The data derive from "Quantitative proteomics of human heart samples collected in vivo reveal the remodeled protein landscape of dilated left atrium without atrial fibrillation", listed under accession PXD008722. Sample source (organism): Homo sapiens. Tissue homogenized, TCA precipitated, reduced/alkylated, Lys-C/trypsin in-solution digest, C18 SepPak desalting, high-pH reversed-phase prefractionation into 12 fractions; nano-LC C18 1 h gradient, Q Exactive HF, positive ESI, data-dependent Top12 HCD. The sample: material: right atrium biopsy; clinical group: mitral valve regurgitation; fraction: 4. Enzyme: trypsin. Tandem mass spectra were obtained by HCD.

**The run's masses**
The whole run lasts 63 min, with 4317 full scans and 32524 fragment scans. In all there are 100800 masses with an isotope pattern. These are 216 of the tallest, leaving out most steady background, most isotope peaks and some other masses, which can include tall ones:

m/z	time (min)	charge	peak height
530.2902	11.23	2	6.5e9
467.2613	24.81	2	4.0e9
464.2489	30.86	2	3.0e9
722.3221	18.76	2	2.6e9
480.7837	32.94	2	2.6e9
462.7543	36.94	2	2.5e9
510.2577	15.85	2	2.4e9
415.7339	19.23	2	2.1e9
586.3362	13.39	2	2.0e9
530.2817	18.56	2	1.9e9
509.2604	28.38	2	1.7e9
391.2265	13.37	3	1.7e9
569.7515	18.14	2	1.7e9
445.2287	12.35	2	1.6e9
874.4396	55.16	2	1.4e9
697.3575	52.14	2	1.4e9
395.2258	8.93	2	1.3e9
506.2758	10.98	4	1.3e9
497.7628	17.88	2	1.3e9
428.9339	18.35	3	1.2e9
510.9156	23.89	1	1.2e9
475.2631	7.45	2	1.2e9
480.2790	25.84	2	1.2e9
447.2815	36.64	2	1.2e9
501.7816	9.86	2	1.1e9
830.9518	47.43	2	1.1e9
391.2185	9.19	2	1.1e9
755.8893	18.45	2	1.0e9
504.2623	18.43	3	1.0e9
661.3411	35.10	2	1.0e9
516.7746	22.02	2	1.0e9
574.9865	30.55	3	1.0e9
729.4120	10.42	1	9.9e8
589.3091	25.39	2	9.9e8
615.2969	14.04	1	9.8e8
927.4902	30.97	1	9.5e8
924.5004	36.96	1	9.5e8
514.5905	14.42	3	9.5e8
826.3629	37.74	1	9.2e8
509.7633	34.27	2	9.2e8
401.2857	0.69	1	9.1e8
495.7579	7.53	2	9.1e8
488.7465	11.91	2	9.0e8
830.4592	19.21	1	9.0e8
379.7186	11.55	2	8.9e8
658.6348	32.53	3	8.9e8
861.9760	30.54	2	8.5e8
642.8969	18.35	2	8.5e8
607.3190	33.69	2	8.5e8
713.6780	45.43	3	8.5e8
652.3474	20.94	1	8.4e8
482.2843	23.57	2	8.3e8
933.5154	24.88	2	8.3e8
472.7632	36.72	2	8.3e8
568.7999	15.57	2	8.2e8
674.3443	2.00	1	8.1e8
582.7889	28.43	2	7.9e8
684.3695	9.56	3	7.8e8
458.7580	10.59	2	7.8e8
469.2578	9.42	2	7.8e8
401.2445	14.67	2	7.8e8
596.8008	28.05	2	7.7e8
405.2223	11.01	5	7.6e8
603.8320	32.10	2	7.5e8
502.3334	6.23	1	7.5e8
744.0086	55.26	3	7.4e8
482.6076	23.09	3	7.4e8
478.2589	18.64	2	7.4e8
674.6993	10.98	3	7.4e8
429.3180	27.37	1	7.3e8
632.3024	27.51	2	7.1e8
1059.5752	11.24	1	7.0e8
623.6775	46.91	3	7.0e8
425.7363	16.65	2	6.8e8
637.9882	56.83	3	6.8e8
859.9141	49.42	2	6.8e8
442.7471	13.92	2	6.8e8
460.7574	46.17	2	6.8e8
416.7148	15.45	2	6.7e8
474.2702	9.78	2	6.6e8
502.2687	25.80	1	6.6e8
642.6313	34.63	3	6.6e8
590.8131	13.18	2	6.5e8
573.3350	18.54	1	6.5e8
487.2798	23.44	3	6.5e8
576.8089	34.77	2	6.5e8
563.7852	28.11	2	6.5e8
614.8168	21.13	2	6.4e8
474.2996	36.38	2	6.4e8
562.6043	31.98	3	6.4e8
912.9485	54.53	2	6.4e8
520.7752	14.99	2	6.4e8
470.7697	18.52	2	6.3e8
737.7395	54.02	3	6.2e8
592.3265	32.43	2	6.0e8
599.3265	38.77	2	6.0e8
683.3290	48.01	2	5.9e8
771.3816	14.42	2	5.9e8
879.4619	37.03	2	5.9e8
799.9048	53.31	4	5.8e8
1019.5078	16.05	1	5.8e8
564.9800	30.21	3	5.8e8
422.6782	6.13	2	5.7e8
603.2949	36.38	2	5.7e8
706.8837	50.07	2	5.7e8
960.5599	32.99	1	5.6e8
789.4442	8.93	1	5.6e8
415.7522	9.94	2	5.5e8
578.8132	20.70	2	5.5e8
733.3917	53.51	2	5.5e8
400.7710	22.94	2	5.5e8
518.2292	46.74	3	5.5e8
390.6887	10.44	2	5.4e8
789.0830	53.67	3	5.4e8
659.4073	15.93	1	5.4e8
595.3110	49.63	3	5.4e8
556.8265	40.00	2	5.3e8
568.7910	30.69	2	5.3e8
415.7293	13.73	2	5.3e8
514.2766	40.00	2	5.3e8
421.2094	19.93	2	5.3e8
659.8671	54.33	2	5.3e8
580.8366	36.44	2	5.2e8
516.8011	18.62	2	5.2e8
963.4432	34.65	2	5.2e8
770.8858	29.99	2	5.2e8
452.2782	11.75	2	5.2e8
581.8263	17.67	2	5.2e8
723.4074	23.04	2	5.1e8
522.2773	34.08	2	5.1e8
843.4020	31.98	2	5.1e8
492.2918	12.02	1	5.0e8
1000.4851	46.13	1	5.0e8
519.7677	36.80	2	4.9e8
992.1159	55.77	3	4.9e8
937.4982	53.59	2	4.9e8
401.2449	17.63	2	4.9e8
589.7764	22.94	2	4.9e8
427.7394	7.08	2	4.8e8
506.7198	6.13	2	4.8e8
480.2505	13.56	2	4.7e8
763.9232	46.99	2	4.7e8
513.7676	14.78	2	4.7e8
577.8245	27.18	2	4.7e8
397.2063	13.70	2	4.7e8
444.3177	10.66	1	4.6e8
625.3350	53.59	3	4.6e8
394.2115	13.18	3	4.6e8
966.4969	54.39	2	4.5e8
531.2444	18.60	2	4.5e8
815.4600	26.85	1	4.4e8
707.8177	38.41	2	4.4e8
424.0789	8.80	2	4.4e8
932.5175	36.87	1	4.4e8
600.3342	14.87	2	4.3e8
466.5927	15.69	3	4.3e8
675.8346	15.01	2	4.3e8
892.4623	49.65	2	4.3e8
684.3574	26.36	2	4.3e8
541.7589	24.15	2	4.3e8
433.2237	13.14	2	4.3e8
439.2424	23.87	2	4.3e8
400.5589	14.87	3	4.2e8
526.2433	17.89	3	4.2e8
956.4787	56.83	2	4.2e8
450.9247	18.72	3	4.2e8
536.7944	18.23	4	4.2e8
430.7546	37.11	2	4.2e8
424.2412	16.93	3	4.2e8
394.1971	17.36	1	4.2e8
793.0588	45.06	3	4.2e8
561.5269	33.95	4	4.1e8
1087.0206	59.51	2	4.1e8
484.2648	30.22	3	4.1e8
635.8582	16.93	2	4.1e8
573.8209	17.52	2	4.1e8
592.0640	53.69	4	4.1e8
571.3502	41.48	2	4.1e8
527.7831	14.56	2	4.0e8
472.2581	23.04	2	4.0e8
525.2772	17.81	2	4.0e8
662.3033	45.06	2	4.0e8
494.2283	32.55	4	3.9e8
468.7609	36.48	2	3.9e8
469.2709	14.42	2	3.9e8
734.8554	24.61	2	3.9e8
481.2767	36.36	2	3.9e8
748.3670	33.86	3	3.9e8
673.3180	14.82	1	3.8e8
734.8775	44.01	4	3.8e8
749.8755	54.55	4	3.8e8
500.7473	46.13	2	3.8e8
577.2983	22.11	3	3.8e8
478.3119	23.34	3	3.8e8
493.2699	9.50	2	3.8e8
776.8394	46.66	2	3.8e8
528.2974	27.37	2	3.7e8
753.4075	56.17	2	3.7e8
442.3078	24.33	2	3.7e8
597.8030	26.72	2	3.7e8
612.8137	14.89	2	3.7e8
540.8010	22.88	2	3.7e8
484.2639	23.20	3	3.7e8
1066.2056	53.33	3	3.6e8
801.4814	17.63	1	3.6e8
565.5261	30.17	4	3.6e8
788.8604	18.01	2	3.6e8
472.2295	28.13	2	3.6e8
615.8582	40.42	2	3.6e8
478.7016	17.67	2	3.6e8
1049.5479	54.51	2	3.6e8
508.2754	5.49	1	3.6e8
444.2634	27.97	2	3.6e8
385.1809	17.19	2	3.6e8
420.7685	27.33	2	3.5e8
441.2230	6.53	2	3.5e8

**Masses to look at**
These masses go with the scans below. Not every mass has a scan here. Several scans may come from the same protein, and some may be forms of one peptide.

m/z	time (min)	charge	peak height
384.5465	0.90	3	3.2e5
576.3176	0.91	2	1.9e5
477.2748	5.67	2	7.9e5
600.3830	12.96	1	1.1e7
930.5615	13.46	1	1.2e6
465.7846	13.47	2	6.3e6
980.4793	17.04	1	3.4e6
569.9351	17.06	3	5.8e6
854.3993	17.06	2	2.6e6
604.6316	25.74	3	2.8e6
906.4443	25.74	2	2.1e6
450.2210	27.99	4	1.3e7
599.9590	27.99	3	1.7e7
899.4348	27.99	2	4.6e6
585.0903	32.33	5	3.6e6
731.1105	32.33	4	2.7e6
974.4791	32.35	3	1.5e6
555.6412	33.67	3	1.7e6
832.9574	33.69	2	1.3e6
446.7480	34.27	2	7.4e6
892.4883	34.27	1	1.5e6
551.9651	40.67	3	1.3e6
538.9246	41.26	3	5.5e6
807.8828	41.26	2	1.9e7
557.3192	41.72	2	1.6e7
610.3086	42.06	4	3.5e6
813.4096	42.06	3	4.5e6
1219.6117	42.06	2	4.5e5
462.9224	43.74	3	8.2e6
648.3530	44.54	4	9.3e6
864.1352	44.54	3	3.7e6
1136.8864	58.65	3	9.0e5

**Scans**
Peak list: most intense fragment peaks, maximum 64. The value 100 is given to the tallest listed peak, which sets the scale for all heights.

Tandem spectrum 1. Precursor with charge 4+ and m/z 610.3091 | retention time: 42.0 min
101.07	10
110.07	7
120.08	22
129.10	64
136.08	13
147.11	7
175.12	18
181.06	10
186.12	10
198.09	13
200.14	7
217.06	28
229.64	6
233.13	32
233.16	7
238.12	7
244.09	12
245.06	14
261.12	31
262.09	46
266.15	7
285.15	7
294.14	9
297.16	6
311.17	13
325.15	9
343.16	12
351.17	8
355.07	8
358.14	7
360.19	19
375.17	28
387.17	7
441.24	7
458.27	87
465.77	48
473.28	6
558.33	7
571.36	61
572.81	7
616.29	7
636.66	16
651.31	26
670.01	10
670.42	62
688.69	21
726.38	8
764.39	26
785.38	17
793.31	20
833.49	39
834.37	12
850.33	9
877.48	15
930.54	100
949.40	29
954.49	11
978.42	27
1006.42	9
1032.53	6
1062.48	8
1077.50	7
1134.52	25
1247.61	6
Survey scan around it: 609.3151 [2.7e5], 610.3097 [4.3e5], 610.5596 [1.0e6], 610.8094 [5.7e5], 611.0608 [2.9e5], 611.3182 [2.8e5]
Likeliest peptide: M[+15.9949]NLGVGAYRDDN[+0.9840]GKPYVLPSVR
Assignment confidence: probable, 90%
Protein: Aspartate aminotransferase, mitochondrial (GOT2, P00505)
Peak annotations:
m/z 136.08: imm Y
m/z 175.12: y1
m/z 186.12: internal GK
m/z 198.09: b2-64
m/z 229.64: y4^2
m/z 233.13: internal PY-28
m/z 245.06: b2-17
m/z 261.12: internal PY
m/z 262.09: b2
m/z 285.15: internal NLG
m/z 311.17: b3-64
m/z 358.14: b3-17
m/z 360.19: internal PYV
m/z 375.17: b3
m/z 441.24: y4-17
m/z 458.27: y4
m/z 465.77: y8^2
m/z 473.28: internal PYVL
m/z 558.33: y10^2
m/z 571.36: y5
m/z 636.66: y17^3
m/z 670.42: y6
m/z 688.69: y19^3
m/z 726.38: y20^3
m/z 764.39: y21^3
m/z 833.49: y7
m/z 930.54: y8
m/z 954.49: y17^2
m/z 1032.53: y19^2

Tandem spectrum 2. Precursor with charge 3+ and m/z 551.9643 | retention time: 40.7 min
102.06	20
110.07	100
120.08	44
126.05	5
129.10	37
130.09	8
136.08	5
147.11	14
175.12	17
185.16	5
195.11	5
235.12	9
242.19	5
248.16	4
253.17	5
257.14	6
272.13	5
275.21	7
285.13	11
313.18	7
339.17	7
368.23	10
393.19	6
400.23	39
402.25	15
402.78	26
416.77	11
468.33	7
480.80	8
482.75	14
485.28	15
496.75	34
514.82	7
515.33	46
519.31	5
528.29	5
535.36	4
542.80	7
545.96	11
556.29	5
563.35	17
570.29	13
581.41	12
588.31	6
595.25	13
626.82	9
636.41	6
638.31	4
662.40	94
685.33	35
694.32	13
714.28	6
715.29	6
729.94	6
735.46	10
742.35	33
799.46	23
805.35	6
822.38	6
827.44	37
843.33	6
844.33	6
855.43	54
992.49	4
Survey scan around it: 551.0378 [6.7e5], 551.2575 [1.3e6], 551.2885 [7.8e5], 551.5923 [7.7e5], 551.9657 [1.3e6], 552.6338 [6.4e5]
Likeliest peptide: IRNGEN[+0.9840]GIHFLLNR
Assignment confidence: probable, 95%
Protein: G-rich sequence factor 1 (GRSF1, Q12849)
Peak annotations:
m/z 102.06: imm E
m/z 110.07: imm H
m/z 120.08: imm F
m/z 175.12: y1
m/z 253.17: b2-17
m/z 257.14: internal HF-28
m/z 272.13: y2-17
m/z 285.13: internal HF
m/z 400.23: y6^2
m/z 402.25: y3
m/z 485.28: y8^2
m/z 496.75: b9^2
m/z 515.33: y4
m/z 542.80: y9^2
m/z 545.96: precursor-18^3
m/z 570.29: b10^2
m/z 626.82: b11^2
m/z 662.40: y5
m/z 685.33: b6
m/z 742.35: b7
m/z 799.46: y6
m/z 827.44: a8
m/z 855.43: b8
m/z 992.49: b9

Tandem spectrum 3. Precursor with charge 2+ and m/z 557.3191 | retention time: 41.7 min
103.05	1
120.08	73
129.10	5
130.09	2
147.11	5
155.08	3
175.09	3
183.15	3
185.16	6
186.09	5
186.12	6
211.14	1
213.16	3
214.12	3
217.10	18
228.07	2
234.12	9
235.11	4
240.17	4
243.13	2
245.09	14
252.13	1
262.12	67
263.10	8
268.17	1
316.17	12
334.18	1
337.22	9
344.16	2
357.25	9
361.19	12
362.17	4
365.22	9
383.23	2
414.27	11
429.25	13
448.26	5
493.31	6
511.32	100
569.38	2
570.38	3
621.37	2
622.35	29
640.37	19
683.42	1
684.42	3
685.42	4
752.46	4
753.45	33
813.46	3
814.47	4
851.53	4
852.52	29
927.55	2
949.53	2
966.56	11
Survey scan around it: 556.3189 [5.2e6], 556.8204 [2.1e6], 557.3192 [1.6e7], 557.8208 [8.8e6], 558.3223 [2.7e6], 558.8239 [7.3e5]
Likeliest peptide: FNVLGIEPPK
Assignment confidence: likely, 65%
Alternatives: none of these (unlikely, 35%)
Peak annotations:
m/z 120.08: imm F
m/z 129.10: y1-18
m/z 130.09: y1-17
m/z 147.11: y1
m/z 185.16: internal VL-28
m/z 186.12: internal NV-28
m/z 213.16: internal VL
m/z 214.12: internal NV
m/z 234.12: a2
m/z 243.13: internal IE
m/z 245.09: b2-17
m/z 262.12: b2
m/z 344.16: b3-17
m/z 361.19: b3
m/z 622.35: y6-18
m/z 640.37: y6
m/z 753.45: y7
m/z 852.52: y8
m/z 966.56: y9

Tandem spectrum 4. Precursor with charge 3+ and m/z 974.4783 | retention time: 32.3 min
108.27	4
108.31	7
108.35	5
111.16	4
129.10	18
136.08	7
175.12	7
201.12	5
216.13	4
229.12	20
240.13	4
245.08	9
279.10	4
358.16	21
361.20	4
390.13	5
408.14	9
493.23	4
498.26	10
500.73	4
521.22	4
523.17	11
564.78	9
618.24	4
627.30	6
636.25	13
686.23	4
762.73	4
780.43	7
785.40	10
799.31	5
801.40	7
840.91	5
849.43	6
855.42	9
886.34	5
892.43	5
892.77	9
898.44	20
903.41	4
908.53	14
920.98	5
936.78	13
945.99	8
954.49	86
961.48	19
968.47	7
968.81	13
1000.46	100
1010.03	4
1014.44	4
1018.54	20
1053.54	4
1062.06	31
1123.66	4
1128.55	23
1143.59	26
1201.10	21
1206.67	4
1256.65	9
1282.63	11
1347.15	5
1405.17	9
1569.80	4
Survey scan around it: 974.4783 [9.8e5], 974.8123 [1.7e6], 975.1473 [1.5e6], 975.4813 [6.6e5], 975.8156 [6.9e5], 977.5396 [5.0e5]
Likeliest peptide: IDEYDYSKPIQGQQKKPFEEHWR
Assignment confidence: confident, 99%
Protein: Succinate dehydrogenase [ubiquinone] flavoprotein subunit, mitochondrial (SDHA, P31040)
Peak annotations:
m/z 136.08: imm Y
m/z 175.12: y1
m/z 201.12: a2
m/z 216.13: internal SK
m/z 229.12: b2
m/z 245.08: internal DE
m/z 279.10: internal YD
m/z 358.16: b3
m/z 361.20: y2
m/z 390.13: internal DEY-18
m/z 408.14: internal DEY
m/z 493.23: a4
m/z 498.26: y3
m/z 500.73: y7^2
m/z 521.22: b4
m/z 523.17: internal DEYD
m/z 564.78: y8^2
m/z 618.24: b5-18
m/z 627.30: y4
m/z 636.25: b5
m/z 785.40: y12^2
m/z 799.31: b6
m/z 840.91: y13-17^2
m/z 849.43: y13^2
m/z 855.42: y20^3
m/z 886.34: b7
m/z 898.44: y21^3
m/z 903.41: y6
m/z 936.78: y22^3
m/z 945.99: y15-17^2
m/z 954.49: y15^2
m/z 961.48: b16^2
m/z 968.47: precursor-18^3
m/z 968.81: precursor-17^3
m/z 1000.46: y7
m/z 1010.03: y16-17^2
m/z 1014.44: b8
m/z 1018.54: y16^2
m/z 1053.54: y17-17^2
m/z 1062.06: y17^2
m/z 1128.55: y8
m/z 1143.59: y18^2
m/z 1201.10: y19^2
m/z 1256.65: y9
m/z 1282.63: y20^2
m/z 1347.15: y21^2
m/z 1569.80: y12

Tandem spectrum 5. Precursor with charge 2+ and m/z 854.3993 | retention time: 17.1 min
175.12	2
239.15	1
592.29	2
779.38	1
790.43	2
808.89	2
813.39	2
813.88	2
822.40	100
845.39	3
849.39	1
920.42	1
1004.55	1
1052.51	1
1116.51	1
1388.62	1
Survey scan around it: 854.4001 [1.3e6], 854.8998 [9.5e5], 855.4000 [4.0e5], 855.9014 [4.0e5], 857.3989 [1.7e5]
Likeliest peptide: VREGGAAM[+15.9949]AAGESMAQR
Assignment confidence: probable, 90%
Protein: Oligoribonuclease, mitochondrial (REXO2, Q9Y3B8)
Peak annotations:
m/z 175.12: y1
m/z 239.15: b2-17
m/z 592.29: y5
m/z 822.40: precursor-64^2
m/z 845.39: precursor-18^2
m/z 849.39: y8
m/z 920.42: y9
m/z 1052.51: b12-64
m/z 1116.51: b12
m/z 1388.62: y15-64

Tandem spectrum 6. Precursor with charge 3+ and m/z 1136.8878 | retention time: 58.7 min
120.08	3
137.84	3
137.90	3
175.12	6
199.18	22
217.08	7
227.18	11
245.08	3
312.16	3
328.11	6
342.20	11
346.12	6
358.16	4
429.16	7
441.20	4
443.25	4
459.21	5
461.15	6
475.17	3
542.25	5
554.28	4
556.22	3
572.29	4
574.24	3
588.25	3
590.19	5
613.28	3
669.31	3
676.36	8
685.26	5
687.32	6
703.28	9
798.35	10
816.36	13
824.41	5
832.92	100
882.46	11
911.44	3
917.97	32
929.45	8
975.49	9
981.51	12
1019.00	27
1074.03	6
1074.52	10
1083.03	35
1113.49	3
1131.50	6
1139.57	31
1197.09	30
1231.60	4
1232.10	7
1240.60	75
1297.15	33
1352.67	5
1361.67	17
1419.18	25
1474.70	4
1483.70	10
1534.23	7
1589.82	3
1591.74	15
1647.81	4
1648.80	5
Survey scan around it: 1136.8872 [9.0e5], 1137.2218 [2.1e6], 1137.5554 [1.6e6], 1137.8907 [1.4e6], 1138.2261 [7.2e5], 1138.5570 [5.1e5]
Likeliest peptide: LLDTEDELSDIQSDAVPSEVRDWLASTFTR
Assignment confidence: confident, 99%
Protein: Dual specificity calcium/calmodulin-dependent 3',5'-cyclic nucleotide phosphodiesterase 1C (PDE1C, Q14123)
Peak annotations:
m/z 120.08: imm F
m/z 175.12: y1
m/z 199.18: a2
m/z 217.08: internal DT
m/z 227.18: b2
m/z 245.08: internal ED
m/z 328.11: internal DTE-18
m/z 342.20: b3
m/z 346.12: internal DTE
m/z 358.16: internal DEL
m/z 443.25: b4
m/z 459.21: internal LDTE
m/z 461.15: internal DTED
m/z 475.17: internal TEDE
m/z 554.28: b5-18
m/z 572.29: b5
m/z 669.31: b6-18
m/z 676.36: y11^2
m/z 687.32: b6
m/z 798.35: b7-18
m/z 816.36: b7
m/z 824.41: y14-17^2
m/z 832.92: y14^2
m/z 882.46: y15^2
m/z 911.44: b8-18
m/z 917.97: y16^2
m/z 929.45: b8
m/z 975.49: y17^2
m/z 981.51: y8
m/z 1019.00: y18^2
m/z 1074.03: y19-18^2
m/z 1074.52: y19-17^2
m/z 1083.03: y19^2
m/z 1113.49: b10-18
m/z 1131.50: b10
m/z 1139.57: y20^2
m/z 1197.09: y21^2
m/z 1231.60: y22-18^2
m/z 1232.10: y22-17^2
m/z 1240.60: y22^2
m/z 1297.15: y23^2
m/z 1352.67: y24-18^2
m/z 1361.67: y24^2
m/z 1419.18: y25^2
m/z 1474.70: y26-18^2
m/z 1483.70: y26^2
m/z 1534.23: y27^2
m/z 1591.74: y28^2
m/z 1647.81: y14-17
m/z 1648.80: y14-17+i

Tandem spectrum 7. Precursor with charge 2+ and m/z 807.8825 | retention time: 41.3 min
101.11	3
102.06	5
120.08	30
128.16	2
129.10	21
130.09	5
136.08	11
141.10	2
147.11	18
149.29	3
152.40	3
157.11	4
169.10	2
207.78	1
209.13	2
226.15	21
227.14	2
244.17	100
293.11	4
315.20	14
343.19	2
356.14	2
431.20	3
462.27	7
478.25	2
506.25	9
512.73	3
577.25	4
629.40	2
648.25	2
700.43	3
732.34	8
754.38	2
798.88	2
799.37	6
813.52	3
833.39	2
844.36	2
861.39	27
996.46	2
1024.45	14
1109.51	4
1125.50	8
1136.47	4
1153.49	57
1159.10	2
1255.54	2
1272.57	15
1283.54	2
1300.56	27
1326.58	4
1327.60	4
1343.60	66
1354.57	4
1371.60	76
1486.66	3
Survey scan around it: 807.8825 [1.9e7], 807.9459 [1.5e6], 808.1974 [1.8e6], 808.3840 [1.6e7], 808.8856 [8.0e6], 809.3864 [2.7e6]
Likeliest peptide: RWYPEEYEFAPK
Assignment confidence: confident, 99%
Protein: Oligoribonuclease, mitochondrial (REXO2, Q9Y3B8)
Peak annotations:
m/z 101.11: imm K
m/z 102.06: imm E
m/z 120.08: imm F
m/z 129.10: y1-18
m/z 130.09: y1-17
m/z 136.08: imm Y
m/z 141.10: internal AP-28
m/z 147.11: y1
m/z 169.10: internal AP
m/z 226.15: y2-18
m/z 227.14: y2-17
m/z 244.17: y2
m/z 293.11: internal EY
m/z 315.20: y3
m/z 343.19: b2
m/z 356.14: internal PEE
m/z 431.20: b6^2
m/z 462.27: y4
m/z 478.25: a3
m/z 506.25: b3
m/z 512.73: b7^2
m/z 577.25: b8^2
m/z 648.25: internal PEEYE
m/z 732.34: b5
m/z 754.38: y6
m/z 798.88: precursor-18^2
m/z 799.37: precursor-17^2
m/z 833.39: a6
m/z 844.36: b6-17
m/z 861.39: b6
m/z 996.46: a7
m/z 1024.45: b7
m/z 1109.51: y9
m/z 1125.50: a8
m/z 1136.47: b8-17
m/z 1153.49: b8
m/z 1255.54: y10-17
m/z 1272.57: y10
m/z 1283.54: b9-17
m/z 1300.56: b9
m/z 1343.60: a10
m/z 1354.57: b10-17
m/z 1371.60: b10

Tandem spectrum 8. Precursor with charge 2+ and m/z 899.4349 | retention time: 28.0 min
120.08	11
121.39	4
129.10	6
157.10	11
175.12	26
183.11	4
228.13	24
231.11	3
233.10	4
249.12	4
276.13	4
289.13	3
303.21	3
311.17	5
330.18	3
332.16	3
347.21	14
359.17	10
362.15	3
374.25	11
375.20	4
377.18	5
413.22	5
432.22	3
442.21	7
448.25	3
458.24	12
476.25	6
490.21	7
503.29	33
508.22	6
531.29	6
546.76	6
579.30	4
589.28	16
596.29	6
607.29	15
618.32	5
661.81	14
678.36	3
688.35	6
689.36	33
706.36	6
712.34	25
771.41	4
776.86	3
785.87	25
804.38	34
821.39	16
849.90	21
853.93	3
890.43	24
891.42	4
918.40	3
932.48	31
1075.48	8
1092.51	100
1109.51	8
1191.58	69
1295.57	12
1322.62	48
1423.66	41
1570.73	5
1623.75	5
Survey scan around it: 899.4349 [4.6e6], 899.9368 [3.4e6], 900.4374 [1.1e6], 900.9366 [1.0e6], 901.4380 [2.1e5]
Likeliest peptide: VGAFTMVC[+57.0215]KDADEAKR
Assignment confidence: confident, 99%
Protein: Aspartate aminotransferase, mitochondrial (GOT2, P00505)
Peak annotations:
m/z 120.08: imm F
m/z 129.10: a2
m/z 157.10: b2
m/z 175.12: y1
m/z 228.13: b3
m/z 231.11: internal MV
m/z 233.10: internal TM
m/z 249.12: internal FT
m/z 276.13: internal GAF
m/z 289.13: internal C[+57.0215]K
m/z 303.21: y2
m/z 332.16: internal TMV
m/z 347.21: a4
m/z 374.25: y3
m/z 375.20: b4
m/z 377.18: internal GAFT
m/z 448.25: a5
m/z 458.24: b5-18
m/z 476.25: b5
m/z 503.29: y4
m/z 546.76: y9^2
m/z 579.30: a6
m/z 589.28: b6-18
m/z 596.29: y10^2
m/z 607.29: b6
m/z 618.32: y5
m/z 661.81: y11^2
m/z 678.36: a7
m/z 688.35: b7-18
m/z 689.36: y6
m/z 706.36: b7
m/z 712.34: y12^2
m/z 776.86: y13-18^2
m/z 785.87: y13^2
m/z 804.38: y7
m/z 821.39: y14^2
m/z 849.90: y15^2
m/z 890.43: precursor-18^2
m/z 932.48: y8
m/z 1075.48: y9-17
m/z 1092.51: y9
m/z 1109.51: b10
m/z 1191.58: y10
m/z 1295.57: b12
m/z 1322.62: y11
m/z 1423.66: y12
m/z 1570.73: y13
m/z 1623.75: b15

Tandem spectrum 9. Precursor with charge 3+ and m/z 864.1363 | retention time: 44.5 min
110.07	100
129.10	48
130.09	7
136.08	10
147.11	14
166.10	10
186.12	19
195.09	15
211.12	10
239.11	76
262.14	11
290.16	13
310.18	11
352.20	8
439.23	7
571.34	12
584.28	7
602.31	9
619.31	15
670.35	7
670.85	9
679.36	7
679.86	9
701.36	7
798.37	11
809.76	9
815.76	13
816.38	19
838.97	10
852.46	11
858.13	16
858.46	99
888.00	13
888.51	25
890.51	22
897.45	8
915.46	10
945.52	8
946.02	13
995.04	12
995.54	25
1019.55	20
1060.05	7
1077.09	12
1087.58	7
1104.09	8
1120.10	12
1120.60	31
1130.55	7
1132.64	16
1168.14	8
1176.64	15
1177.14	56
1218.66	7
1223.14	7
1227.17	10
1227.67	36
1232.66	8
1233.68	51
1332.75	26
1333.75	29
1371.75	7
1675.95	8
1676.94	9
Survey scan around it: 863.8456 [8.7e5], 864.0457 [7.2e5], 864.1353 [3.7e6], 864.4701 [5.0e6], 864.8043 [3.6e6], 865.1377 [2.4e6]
Likeliest peptide: HTLSYVDVGTGKVTLEYRPVIDK
Assignment confidence: confident, 99%
Protein: Succinate dehydrogenase [ubiquinone] flavoprotein subunit, mitochondrial (SDHA, P31040)
Peak annotations:
m/z 110.07: imm H
m/z 129.10: y1-18
m/z 130.09: y1-17
m/z 136.08: imm Y
m/z 147.11: y1
m/z 186.12: internal GK
m/z 211.12: a2
m/z 239.11: b2
m/z 262.14: y2
m/z 352.20: b3
m/z 439.23: b4
m/z 571.34: y5
m/z 584.28: b5-18
m/z 670.35: b13-18^2
m/z 670.85: b13-18^2+i
m/z 679.36: b13^2
m/z 679.86: b13^2+i
m/z 701.36: b6
m/z 798.37: b7-18
m/z 816.38: b7
m/z 858.13: precursor-18^3
m/z 858.46: precursor-17^3
m/z 888.00: y16^2
m/z 888.51: y16^2+i
m/z 890.51: y7
m/z 897.45: b8-18
m/z 915.46: b8
m/z 945.52: y17^2
m/z 946.02: y17^2+i
m/z 1019.55: y8
m/z 1120.10: y20^2
m/z 1130.55: b11
m/z 1132.64: y9
m/z 1168.14: y21-17^2
m/z 1176.64: y21^2
m/z 1227.17: y22^2
m/z 1233.68: y10
m/z 1332.75: y11
m/z 1333.75: y11+i
m/z 1675.95: y15
m/z 1676.94: y15+i

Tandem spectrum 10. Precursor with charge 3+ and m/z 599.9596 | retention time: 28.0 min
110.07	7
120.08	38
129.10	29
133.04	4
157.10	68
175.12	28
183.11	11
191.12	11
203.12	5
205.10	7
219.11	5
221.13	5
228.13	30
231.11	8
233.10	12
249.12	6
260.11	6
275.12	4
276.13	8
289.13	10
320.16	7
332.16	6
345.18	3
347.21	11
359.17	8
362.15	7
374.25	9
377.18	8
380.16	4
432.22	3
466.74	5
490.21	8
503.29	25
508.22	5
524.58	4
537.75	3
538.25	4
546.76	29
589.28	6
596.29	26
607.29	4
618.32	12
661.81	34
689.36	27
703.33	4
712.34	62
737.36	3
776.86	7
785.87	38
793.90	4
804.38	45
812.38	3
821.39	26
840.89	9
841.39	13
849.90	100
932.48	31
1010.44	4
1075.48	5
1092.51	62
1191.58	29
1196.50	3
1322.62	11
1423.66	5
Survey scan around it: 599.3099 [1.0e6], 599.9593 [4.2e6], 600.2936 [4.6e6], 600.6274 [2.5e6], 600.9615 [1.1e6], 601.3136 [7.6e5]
Same neutral mass as scan 8, at another charge and at about the same time. Shared peaks include that scan's y10^2, y11, y11^2, y12, y12^2, y13^2, y14^2 and y15^2.
Likeliest peptide: VGAFTMVC[+57.0215]KDADEAKR
Assignment confidence: confident, 99%
Protein: Aspartate aminotransferase, mitochondrial (GOT2, P00505)
Peak annotations:
m/z 120.08: imm F
m/z 129.10: a2
m/z 133.04: imm C(cam)
m/z 157.10: b2
m/z 175.12: y1
m/z 191.12: internal AF-28
m/z 205.10: internal TM-28
m/z 219.11: internal AF
m/z 221.13: internal FT-28
m/z 228.13: b3
m/z 231.11: internal FT-18
m/z 233.10: internal TM
m/z 249.12: internal FT
m/z 260.11: internal VC[+57.0215]
m/z 276.13: internal GAF
m/z 289.13: internal C[+57.0215]K
m/z 320.16: internal AFT
m/z 332.16: internal TMV
m/z 345.18: y6^2
m/z 362.15: internal FTM-18
m/z 374.25: y3
m/z 377.18: internal GAFT
m/z 380.16: internal FTM
m/z 466.74: y8^2
m/z 503.29: y4
m/z 537.75: y9-18^2
m/z 538.25: y9-17^2
m/z 546.76: y9^2
m/z 589.28: b6-18
m/z 596.29: y10^2
m/z 607.29: b6
m/z 618.32: y5
m/z 661.81: y11^2
m/z 689.36: y6
m/z 703.33: y12-18^2
m/z 712.34: y12^2
m/z 776.86: y13-18^2
m/z 785.87: y13^2
m/z 804.38: y7
m/z 812.38: b15^2
m/z 821.39: y14^2
m/z 840.89: y15-18^2
m/z 841.39: y15-17^2
m/z 849.90: y15^2
m/z 932.48: y8
m/z 1075.48: y9-17
m/z 1092.51: y9
m/z 1191.58: y10
m/z 1322.62: y11
m/z 1423.66: y12

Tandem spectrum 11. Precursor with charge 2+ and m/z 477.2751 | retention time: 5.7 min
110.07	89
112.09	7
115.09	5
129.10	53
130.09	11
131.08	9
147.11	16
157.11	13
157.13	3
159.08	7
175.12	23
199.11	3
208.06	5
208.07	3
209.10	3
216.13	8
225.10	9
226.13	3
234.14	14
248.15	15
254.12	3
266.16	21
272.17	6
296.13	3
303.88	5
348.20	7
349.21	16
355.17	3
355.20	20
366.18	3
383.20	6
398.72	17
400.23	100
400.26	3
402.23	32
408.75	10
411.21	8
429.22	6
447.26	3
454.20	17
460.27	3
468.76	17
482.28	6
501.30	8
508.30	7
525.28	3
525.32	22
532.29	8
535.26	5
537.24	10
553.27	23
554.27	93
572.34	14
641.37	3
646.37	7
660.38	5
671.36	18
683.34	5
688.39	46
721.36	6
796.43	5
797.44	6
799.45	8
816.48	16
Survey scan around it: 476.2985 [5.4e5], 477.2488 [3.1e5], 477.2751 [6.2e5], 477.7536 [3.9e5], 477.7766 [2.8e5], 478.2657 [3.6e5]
Likeliest peptide: HKYPRPR
Assignment confidence: probable, 95%
Protein: Ubiquinol-cytochrome c reductase complex assembly factor 2 (UQCC2, Q9BRT2)
Peak annotations:
m/z 110.07: imm H
m/z 112.09: imm R-17
m/z 157.11: y1-18
m/z 175.12: y1
m/z 248.15: b2-18
m/z 266.16: b2
m/z 272.17: y2
m/z 400.23: y6-17^2
m/z 408.75: y6^2
m/z 411.21: b3-18
m/z 429.22: b3
m/z 468.76: precursor-17^2
m/z 508.30: y4-17
m/z 525.32: y4
m/z 671.36: y5-17
m/z 688.39: y5
m/z 799.45: y6-17
m/z 816.48: y6
Looks chimeric with: SASHAVPASK/2 at m/z 477.75, with y1 147.11, b2 159.08, y2 234.14, y4 402.23, b5 454.20, y5 501.30, b6 553.27, y6 572.34, b8 721.36, y8 796.43

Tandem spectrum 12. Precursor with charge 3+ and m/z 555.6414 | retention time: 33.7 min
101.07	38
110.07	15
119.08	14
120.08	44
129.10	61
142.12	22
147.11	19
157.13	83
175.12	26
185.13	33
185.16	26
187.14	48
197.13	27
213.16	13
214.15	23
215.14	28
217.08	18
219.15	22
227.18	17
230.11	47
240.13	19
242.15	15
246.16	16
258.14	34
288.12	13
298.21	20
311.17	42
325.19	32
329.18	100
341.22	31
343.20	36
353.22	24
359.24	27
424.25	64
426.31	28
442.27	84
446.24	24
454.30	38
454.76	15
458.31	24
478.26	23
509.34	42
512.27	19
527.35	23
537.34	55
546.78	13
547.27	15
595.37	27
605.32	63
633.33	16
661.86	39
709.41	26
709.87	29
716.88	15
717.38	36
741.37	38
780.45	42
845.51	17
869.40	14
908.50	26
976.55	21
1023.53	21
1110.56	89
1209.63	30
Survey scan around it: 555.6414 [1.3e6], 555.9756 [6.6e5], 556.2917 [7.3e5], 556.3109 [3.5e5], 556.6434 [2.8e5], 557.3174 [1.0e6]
Likeliest peptide: ITQLVSDQANHVLAR
Assignment confidence: confident, 99%
Protein: Kinesin-like protein KIF21A (KIF21A, Q7Z4S6)
Peak annotations:
m/z 101.07: imm Q
m/z 110.07: imm H
m/z 157.13: internal LA-28
m/z 175.12: y1
m/z 185.13: internal LA
m/z 185.16: internal LV-28
m/z 187.14: a2
m/z 197.13: b2-18
m/z 213.16: internal LV
m/z 214.15: internal QL-28
m/z 215.14: b2
m/z 230.11: internal TQ
m/z 242.15: internal QL
m/z 246.16: y2
m/z 325.19: b3-18
m/z 341.22: internal QLV
m/z 343.20: b3
m/z 359.24: y3
m/z 442.27: internal TQLV
m/z 446.24: y8-17^2
m/z 454.76: y8^2
m/z 458.31: y4
m/z 512.27: y9^2
m/z 537.34: b5-18
m/z 546.78: y10-18^2
m/z 547.27: y10-17^2
m/z 595.37: y5
m/z 605.32: y11^2
m/z 661.86: y12^2
m/z 709.41: y6
m/z 716.88: y13-18^2
m/z 717.38: y13-17^2
m/z 780.45: y7
m/z 908.50: y8
m/z 1023.53: y9
m/z 1110.56: y10
m/z 1209.63: y11

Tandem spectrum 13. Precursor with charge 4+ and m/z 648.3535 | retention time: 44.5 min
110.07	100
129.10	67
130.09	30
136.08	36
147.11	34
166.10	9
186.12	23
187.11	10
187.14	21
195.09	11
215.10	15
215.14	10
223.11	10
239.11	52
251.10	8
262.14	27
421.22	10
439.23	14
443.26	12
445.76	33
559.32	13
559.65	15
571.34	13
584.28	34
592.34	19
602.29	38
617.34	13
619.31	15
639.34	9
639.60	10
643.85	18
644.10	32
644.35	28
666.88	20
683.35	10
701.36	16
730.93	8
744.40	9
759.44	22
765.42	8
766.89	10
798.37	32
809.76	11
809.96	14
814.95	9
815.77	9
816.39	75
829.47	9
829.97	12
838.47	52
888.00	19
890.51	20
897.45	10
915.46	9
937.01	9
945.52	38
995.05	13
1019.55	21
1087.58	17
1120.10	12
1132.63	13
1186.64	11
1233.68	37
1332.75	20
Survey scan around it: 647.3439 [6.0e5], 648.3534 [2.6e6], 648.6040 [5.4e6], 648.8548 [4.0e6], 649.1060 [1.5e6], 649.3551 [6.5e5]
Same neutral mass as scan 9, at another charge and at about the same time. Shared peaks include that scan's y7, y8, y9, y10, y11, y16^2, y17^2 and y20^2.
Likeliest peptide: HTLSYVDVGTGKVTLEYRPVIDK
Assignment confidence: confident, 99%
Protein: Succinate dehydrogenase [ubiquinone] flavoprotein subunit, mitochondrial (SDHA, P31040)
Peak annotations:
m/z 110.07: imm H
m/z 129.10: y1-18
m/z 130.09: y1-17
m/z 136.08: imm Y
m/z 147.11: y1
m/z 186.12: internal GK
m/z 187.11: internal VD-28
m/z 187.14: internal TL-28
m/z 215.10: internal VD
m/z 215.14: internal TL
m/z 223.11: internal SY-28
m/z 239.11: b2
m/z 251.10: internal SY
m/z 262.14: y2
m/z 421.22: b4-18
m/z 439.23: b4
m/z 445.76: y7^2
m/z 559.32: y15^3
m/z 559.65: y15^3+i
m/z 571.34: y5
m/z 584.28: b5-18
m/z 592.34: y16^3
m/z 602.29: b5
m/z 617.34: y10^2
m/z 643.85: precursor-18^4
m/z 644.10: precursor-17^4
m/z 644.35: precursor-17^4+i
m/z 666.88: y11^2
m/z 683.35: b6-18
m/z 701.36: b6
m/z 730.93: y12^2
m/z 759.44: y13^2
m/z 798.37: b7-18
m/z 809.96: y14^2
m/z 816.39: b7
m/z 829.47: y15-18^2
m/z 829.97: y15-17^2
m/z 838.47: y15^2
m/z 888.00: y16^2
m/z 890.51: y7
m/z 897.45: b8-18
m/z 915.46: b8
m/z 937.01: y17-17^2
m/z 945.52: y17^2
m/z 995.05: y18^2
m/z 1019.55: y8
m/z 1120.10: y20^2
m/z 1132.63: y9
m/z 1233.68: y10
m/z 1332.75: y11

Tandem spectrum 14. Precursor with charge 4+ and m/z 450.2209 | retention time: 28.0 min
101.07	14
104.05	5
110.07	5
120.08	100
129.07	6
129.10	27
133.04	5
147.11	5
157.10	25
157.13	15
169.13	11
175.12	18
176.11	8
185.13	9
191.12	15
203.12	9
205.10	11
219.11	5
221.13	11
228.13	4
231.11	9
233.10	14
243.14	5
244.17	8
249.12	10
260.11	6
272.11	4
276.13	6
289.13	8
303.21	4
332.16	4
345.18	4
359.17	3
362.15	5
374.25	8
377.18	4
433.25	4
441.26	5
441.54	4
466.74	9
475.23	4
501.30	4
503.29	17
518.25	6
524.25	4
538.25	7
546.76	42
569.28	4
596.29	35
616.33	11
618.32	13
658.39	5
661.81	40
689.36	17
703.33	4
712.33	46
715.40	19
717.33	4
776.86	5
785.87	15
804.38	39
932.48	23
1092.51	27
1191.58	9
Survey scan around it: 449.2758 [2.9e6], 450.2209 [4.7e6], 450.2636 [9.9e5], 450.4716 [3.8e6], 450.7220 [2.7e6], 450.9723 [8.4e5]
Same neutral mass as scan 8, at another charge and at about the same time. The peaks in common include scan 8's y8, y9, y9^2, y10, y10^2, y11^2, y12^2 and y13^2.
Likeliest peptide: VGAFTMVC[+57.0215]KDADEAKR
Assignment confidence: confident, 99%
Protein: Aspartate aminotransferase, mitochondrial (GOT2, P00505)
Peak annotations:
m/z 101.07: internal GA-28
m/z 104.05: imm M
m/z 120.08: imm F
m/z 129.07: internal GA
m/z 129.10: a2
m/z 133.04: imm C(cam)
m/z 157.10: b2
m/z 175.12: y1
m/z 191.12: internal AF-28
m/z 205.10: internal TM-28
m/z 219.11: internal AF
m/z 221.13: internal FT-28
m/z 228.13: b3
m/z 231.11: internal FT-18
m/z 233.10: internal TM
m/z 243.14: y4-18^2
m/z 249.12: internal FT
m/z 260.11: internal VC[+57.0215]
m/z 276.13: internal GAF
m/z 289.13: internal C[+57.0215]K
m/z 303.21: y2
m/z 332.16: internal TMV
m/z 345.18: y6^2
m/z 374.25: y3
m/z 377.18: internal GAFT
m/z 441.54: y11^3
m/z 466.74: y8^2
m/z 475.23: y12^3
m/z 503.29: y4
m/z 524.25: y13^3
m/z 538.25: y9-17^2
m/z 546.76: y9^2
m/z 596.29: y10^2
m/z 618.32: y5
m/z 661.81: y11^2
m/z 689.36: y6
m/z 703.33: y12-18^2
m/z 712.33: y12^2
m/z 776.86: y13-18^2
m/z 785.87: y13^2
m/z 804.38: y7
m/z 932.48: y8
m/z 1092.51: y9
m/z 1191.58: y10

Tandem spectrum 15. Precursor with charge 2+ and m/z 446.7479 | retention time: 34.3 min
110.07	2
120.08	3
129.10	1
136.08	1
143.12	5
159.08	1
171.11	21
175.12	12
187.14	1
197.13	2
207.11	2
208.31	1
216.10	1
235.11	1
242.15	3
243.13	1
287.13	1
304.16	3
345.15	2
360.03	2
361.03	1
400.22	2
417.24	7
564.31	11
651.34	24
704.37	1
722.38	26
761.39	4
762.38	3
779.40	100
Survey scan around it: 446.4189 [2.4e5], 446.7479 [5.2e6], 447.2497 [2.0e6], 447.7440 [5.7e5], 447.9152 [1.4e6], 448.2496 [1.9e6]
Likeliest peptide: IGASFLQ[+0.9840]R
Assignment confidence: confident, 99%
Protein: Aspartate aminotransferase, mitochondrial (GOT2, P00505)
Peak annotations:
m/z 120.08: imm F
m/z 143.12: a2
m/z 159.08: internal AS
m/z 171.11: b2
m/z 175.12: y1
m/z 207.11: internal SF-28
m/z 216.10: internal GAS
m/z 235.11: internal SF
m/z 242.15: b3
m/z 243.13: internal LQ[+0.9840]
m/z 287.13: y2-17
m/z 304.16: y2
m/z 400.22: y3-17
m/z 417.24: y3
m/z 564.31: y4
m/z 651.34: y5
m/z 704.37: y6-18
m/z 722.38: y6
m/z 761.39: y7-18
m/z 762.38: y7-17
m/z 779.40: y7

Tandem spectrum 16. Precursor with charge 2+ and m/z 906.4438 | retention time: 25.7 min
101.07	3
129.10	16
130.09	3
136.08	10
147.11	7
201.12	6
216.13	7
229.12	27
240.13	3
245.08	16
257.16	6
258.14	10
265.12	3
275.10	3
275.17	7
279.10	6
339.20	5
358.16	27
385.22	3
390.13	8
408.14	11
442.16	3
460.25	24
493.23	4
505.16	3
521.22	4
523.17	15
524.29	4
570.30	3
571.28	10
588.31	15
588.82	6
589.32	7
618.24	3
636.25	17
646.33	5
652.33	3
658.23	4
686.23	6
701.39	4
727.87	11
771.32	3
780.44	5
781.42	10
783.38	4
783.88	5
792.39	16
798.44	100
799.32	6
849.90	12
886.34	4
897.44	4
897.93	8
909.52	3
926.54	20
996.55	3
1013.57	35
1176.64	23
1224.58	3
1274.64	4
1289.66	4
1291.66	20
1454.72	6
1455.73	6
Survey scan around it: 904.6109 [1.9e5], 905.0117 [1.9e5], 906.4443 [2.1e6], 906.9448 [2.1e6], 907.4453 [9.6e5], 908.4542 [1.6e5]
Relative to scan 4, the neutral mass is about 1109.54 Da lighter. Recurring here: scan 4's b2, b3, b4, b5, b6 and b7. Shifted by that mass, divided by the ion's charge: that scan's y9 to 147.11 (y1 here), y12 to 460.25 (y4 here), y18^2 to 588.82 (y10^2 here), y19^2 to 646.33 (y11^2 here), y20^2 to 727.87 (y12^2 here).
Likeliest peptide: IDEYDYSKPIQGQQK
Assignment confidence: confident, 99%
Protein: Succinate dehydrogenase [ubiquinone] flavoprotein subunit, mitochondrial (SDHA, P31040)
Peak annotations:
m/z 101.07: imm Q
m/z 129.10: y1-18
m/z 130.09: y1-17
m/z 136.08: imm Y
m/z 147.11: y1
m/z 201.12: a2
m/z 216.13: internal SK
m/z 229.12: b2
m/z 245.08: internal DE
m/z 257.16: y2-18
m/z 258.14: y2-17
m/z 275.17: y2
m/z 279.10: internal YD
m/z 339.20: internal PIQ
m/z 358.16: b3
m/z 385.22: y3-18
m/z 390.13: internal DEY-18
m/z 408.14: internal DEY
m/z 442.16: internal YDY
m/z 460.25: y4
m/z 493.23: a4
m/z 521.22: b4
m/z 523.17: internal DEYD
m/z 571.28: y5-17
m/z 588.31: y5
m/z 588.82: y10^2
m/z 589.32: y10^2+i
m/z 618.24: b5-18
m/z 636.25: b5
m/z 646.33: y11^2
m/z 701.39: y6
m/z 727.87: y12^2
m/z 771.32: a6
m/z 781.42: y7-17
m/z 783.38: y13-18^2
m/z 783.88: y13-17^2
m/z 792.39: y13^2
m/z 798.44: y7
m/z 799.32: b6
m/z 849.90: y14^2
m/z 886.34: b7
m/z 897.44: precursor-18^2
m/z 897.93: precursor-17^2
m/z 909.52: y8-17
m/z 926.54: y8
m/z 996.55: y9-17
m/z 1013.57: y9
m/z 1176.64: y10
m/z 1224.58: b10
m/z 1274.64: y11-17
m/z 1291.66: y11
m/z 1454.72: y12
m/z 1455.73: y12+i

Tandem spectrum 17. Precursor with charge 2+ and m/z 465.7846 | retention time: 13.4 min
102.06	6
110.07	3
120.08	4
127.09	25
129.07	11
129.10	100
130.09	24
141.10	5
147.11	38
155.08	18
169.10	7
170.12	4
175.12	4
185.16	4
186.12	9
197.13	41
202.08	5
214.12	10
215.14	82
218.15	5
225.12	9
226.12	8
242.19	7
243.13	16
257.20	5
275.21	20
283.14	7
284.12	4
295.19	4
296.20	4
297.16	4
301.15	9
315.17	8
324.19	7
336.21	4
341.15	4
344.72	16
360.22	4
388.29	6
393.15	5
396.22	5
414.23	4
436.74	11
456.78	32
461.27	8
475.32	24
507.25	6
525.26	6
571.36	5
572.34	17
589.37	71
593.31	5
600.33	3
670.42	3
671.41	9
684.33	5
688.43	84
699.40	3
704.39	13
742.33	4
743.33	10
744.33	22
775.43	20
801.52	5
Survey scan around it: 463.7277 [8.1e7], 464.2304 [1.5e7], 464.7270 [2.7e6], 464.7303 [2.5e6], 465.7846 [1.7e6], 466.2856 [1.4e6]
Likeliest peptide: EIVNSLKK
Assignment confidence: confident, 99%
Protein: Fibroleukin (FGL2, Q14314)
Peak annotations:
m/z 102.06: a1
m/z 129.10: y1-18
m/z 130.09: y1-17
m/z 147.11: y1
m/z 186.12: internal VN-28
m/z 202.08: internal NS
m/z 214.12: internal VN
m/z 215.14: a2
m/z 225.12: b2-18
m/z 242.19: internal LK
m/z 243.13: b2
m/z 257.20: y2-18
m/z 275.21: y2
m/z 283.14: internal VNS-18
m/z 295.19: y5^2
m/z 297.16: internal NSL-18
m/z 301.15: internal VNS
m/z 315.17: internal NSL
m/z 324.19: b3-18
m/z 336.21: y6-17^2
m/z 344.72: y6^2
m/z 388.29: y3
m/z 414.23: internal IVNS
m/z 456.78: precursor-18^2
m/z 475.32: y4
m/z 525.26: b5-18
m/z 571.36: y5-18
m/z 572.34: y5-17
m/z 589.37: y5
m/z 670.42: y6-18
m/z 671.41: y6-17
m/z 688.43: y6
m/z 801.52: y7

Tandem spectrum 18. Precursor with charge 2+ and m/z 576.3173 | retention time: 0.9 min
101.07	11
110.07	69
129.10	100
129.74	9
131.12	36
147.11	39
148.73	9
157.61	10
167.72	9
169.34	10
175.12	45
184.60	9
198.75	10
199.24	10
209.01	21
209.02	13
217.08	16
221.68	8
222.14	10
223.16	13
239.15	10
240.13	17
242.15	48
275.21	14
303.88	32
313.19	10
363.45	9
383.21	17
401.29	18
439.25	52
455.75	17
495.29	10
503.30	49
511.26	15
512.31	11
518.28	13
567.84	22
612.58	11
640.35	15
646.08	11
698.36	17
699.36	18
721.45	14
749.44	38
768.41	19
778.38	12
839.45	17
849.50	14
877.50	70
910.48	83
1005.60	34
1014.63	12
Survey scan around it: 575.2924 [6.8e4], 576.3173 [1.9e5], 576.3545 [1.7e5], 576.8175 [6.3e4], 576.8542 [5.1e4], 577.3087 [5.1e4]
Likeliest peptide: LQAAQKEHAR
Assignment confidence: confident, 99%
Protein: Kinesin-like protein KIF21A (KIF21A, Q7Z4S6) (or a close relative)
Peak annotations:
m/z 101.07: imm Q
m/z 110.07: imm H
m/z 175.12: y1
m/z 242.15: b2
m/z 313.19: b3
m/z 383.21: y3
m/z 455.75: y8^2
m/z 511.26: y9-17^2
m/z 640.35: y5
m/z 768.41: y6
m/z 839.45: y7
m/z 910.48: y8
Looks chimeric with: HLRQTIQKK/2 at m/z 576.35, with y1 147.11, y2 275.21, b6 749.44, b7 877.50, b8 1005.60, y8 1014.63

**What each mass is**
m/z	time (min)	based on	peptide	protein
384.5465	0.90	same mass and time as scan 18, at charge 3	LQAAQKEHAR	KIF21A (or a close relative)
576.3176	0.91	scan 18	LQAAQKEHAR	KIF21A (or a close relative)
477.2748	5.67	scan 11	HKYPRPR	UQCC2
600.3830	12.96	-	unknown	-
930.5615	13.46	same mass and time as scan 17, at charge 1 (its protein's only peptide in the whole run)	EIVNSLKK	FGL2 (rests on one peptide)
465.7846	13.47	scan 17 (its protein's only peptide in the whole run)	EIVNSLKK	FGL2 (rests on one peptide)
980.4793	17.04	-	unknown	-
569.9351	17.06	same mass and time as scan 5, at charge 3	VREGGAAM[+15.9949]AAGESMAQR	REXO2
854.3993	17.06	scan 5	VREGGAAM[+15.9949]AAGESMAQR	REXO2
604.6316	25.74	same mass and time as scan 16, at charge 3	IDEYDYSKPIQGQQK	SDHA
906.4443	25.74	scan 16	IDEYDYSKPIQGQQK	SDHA
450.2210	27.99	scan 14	VGAFTMVC[+57.0215]KDADEAKR	GOT2
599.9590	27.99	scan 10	VGAFTMVC[+57.0215]KDADEAKR	GOT2
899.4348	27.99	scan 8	VGAFTMVC[+57.0215]KDADEAKR	GOT2
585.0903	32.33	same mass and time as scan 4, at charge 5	IDEYDYSKPIQGQQKKPFEEHWR	SDHA
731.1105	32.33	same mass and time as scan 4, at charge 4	IDEYDYSKPIQGQQKKPFEEHWR	SDHA
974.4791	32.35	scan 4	IDEYDYSKPIQGQQKKPFEEHWR	SDHA
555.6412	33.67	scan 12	ITQLVSDQANHVLAR	KIF21A
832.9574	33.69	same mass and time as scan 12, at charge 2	ITQLVSDQANHVLAR	KIF21A
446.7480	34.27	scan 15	IGASFLQ[+0.9840]R	GOT2
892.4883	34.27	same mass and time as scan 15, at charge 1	IGASFLQ[+0.9840]R	GOT2
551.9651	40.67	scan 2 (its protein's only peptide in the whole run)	IRNGEN[+0.9840]GIHFLLNR	GRSF1 (rests on one peptide)
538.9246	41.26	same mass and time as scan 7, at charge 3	RWYPEEYEFAPK	REXO2
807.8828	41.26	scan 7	RWYPEEYEFAPK	REXO2
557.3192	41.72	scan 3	FNVLGIEPPK (uncertain)	-
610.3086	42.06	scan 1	M[+15.9949]NLGVGAYRDDN[+0.9840]GKPYVLPSVR	GOT2
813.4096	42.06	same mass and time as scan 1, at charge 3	M[+15.9949]NLGVGAYRDDN[+0.9840]GKPYVLPSVR	GOT2
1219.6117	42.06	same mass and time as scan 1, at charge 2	M[+15.9949]NLGVGAYRDDN[+0.9840]GKPYVLPSVR	GOT2
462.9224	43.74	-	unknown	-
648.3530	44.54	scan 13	HTLSYVDVGTGKVTLEYRPVIDK	SDHA
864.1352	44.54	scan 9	HTLSYVDVGTGKVTLEYRPVIDK	SDHA
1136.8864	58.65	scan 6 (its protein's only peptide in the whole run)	LLDTEDELSDIQSDAVPSEVRDWLASTFTR	PDE1C (rests on one peptide)

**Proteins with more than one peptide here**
- Scans 1, 8, 10, 14 and 15: 3 peptides of Aspartate aminotransferase, mitochondrial (GOT2, P00505). These scans cover residues 60-81, 140-147 and 288-303 of its 430 residues.
- Scans 4, 9, 13 and 16: 3 peptides of Succinate dehydrogenase [ubiquinone] flavoprotein subunit, mitochondrial (SDHA, P31040). These scans cover residues 601-623 and 625-647 of its 664 residues.
- Scans 5 and 7: 2 peptides of Oligoribonuclease, mitochondrial (REXO2, Q9Y3B8). These scans cover residues 26-42 and 178-189 of its 237 residues.
- Scans 12 and 18: 2 peptides of Kinesin-like protein KIF21A (KIF21A, Q7Z4S6). These scans cover residues 453-467 and 735-744 of its 1674 residues. 1 of the peptides could also come from a close relative.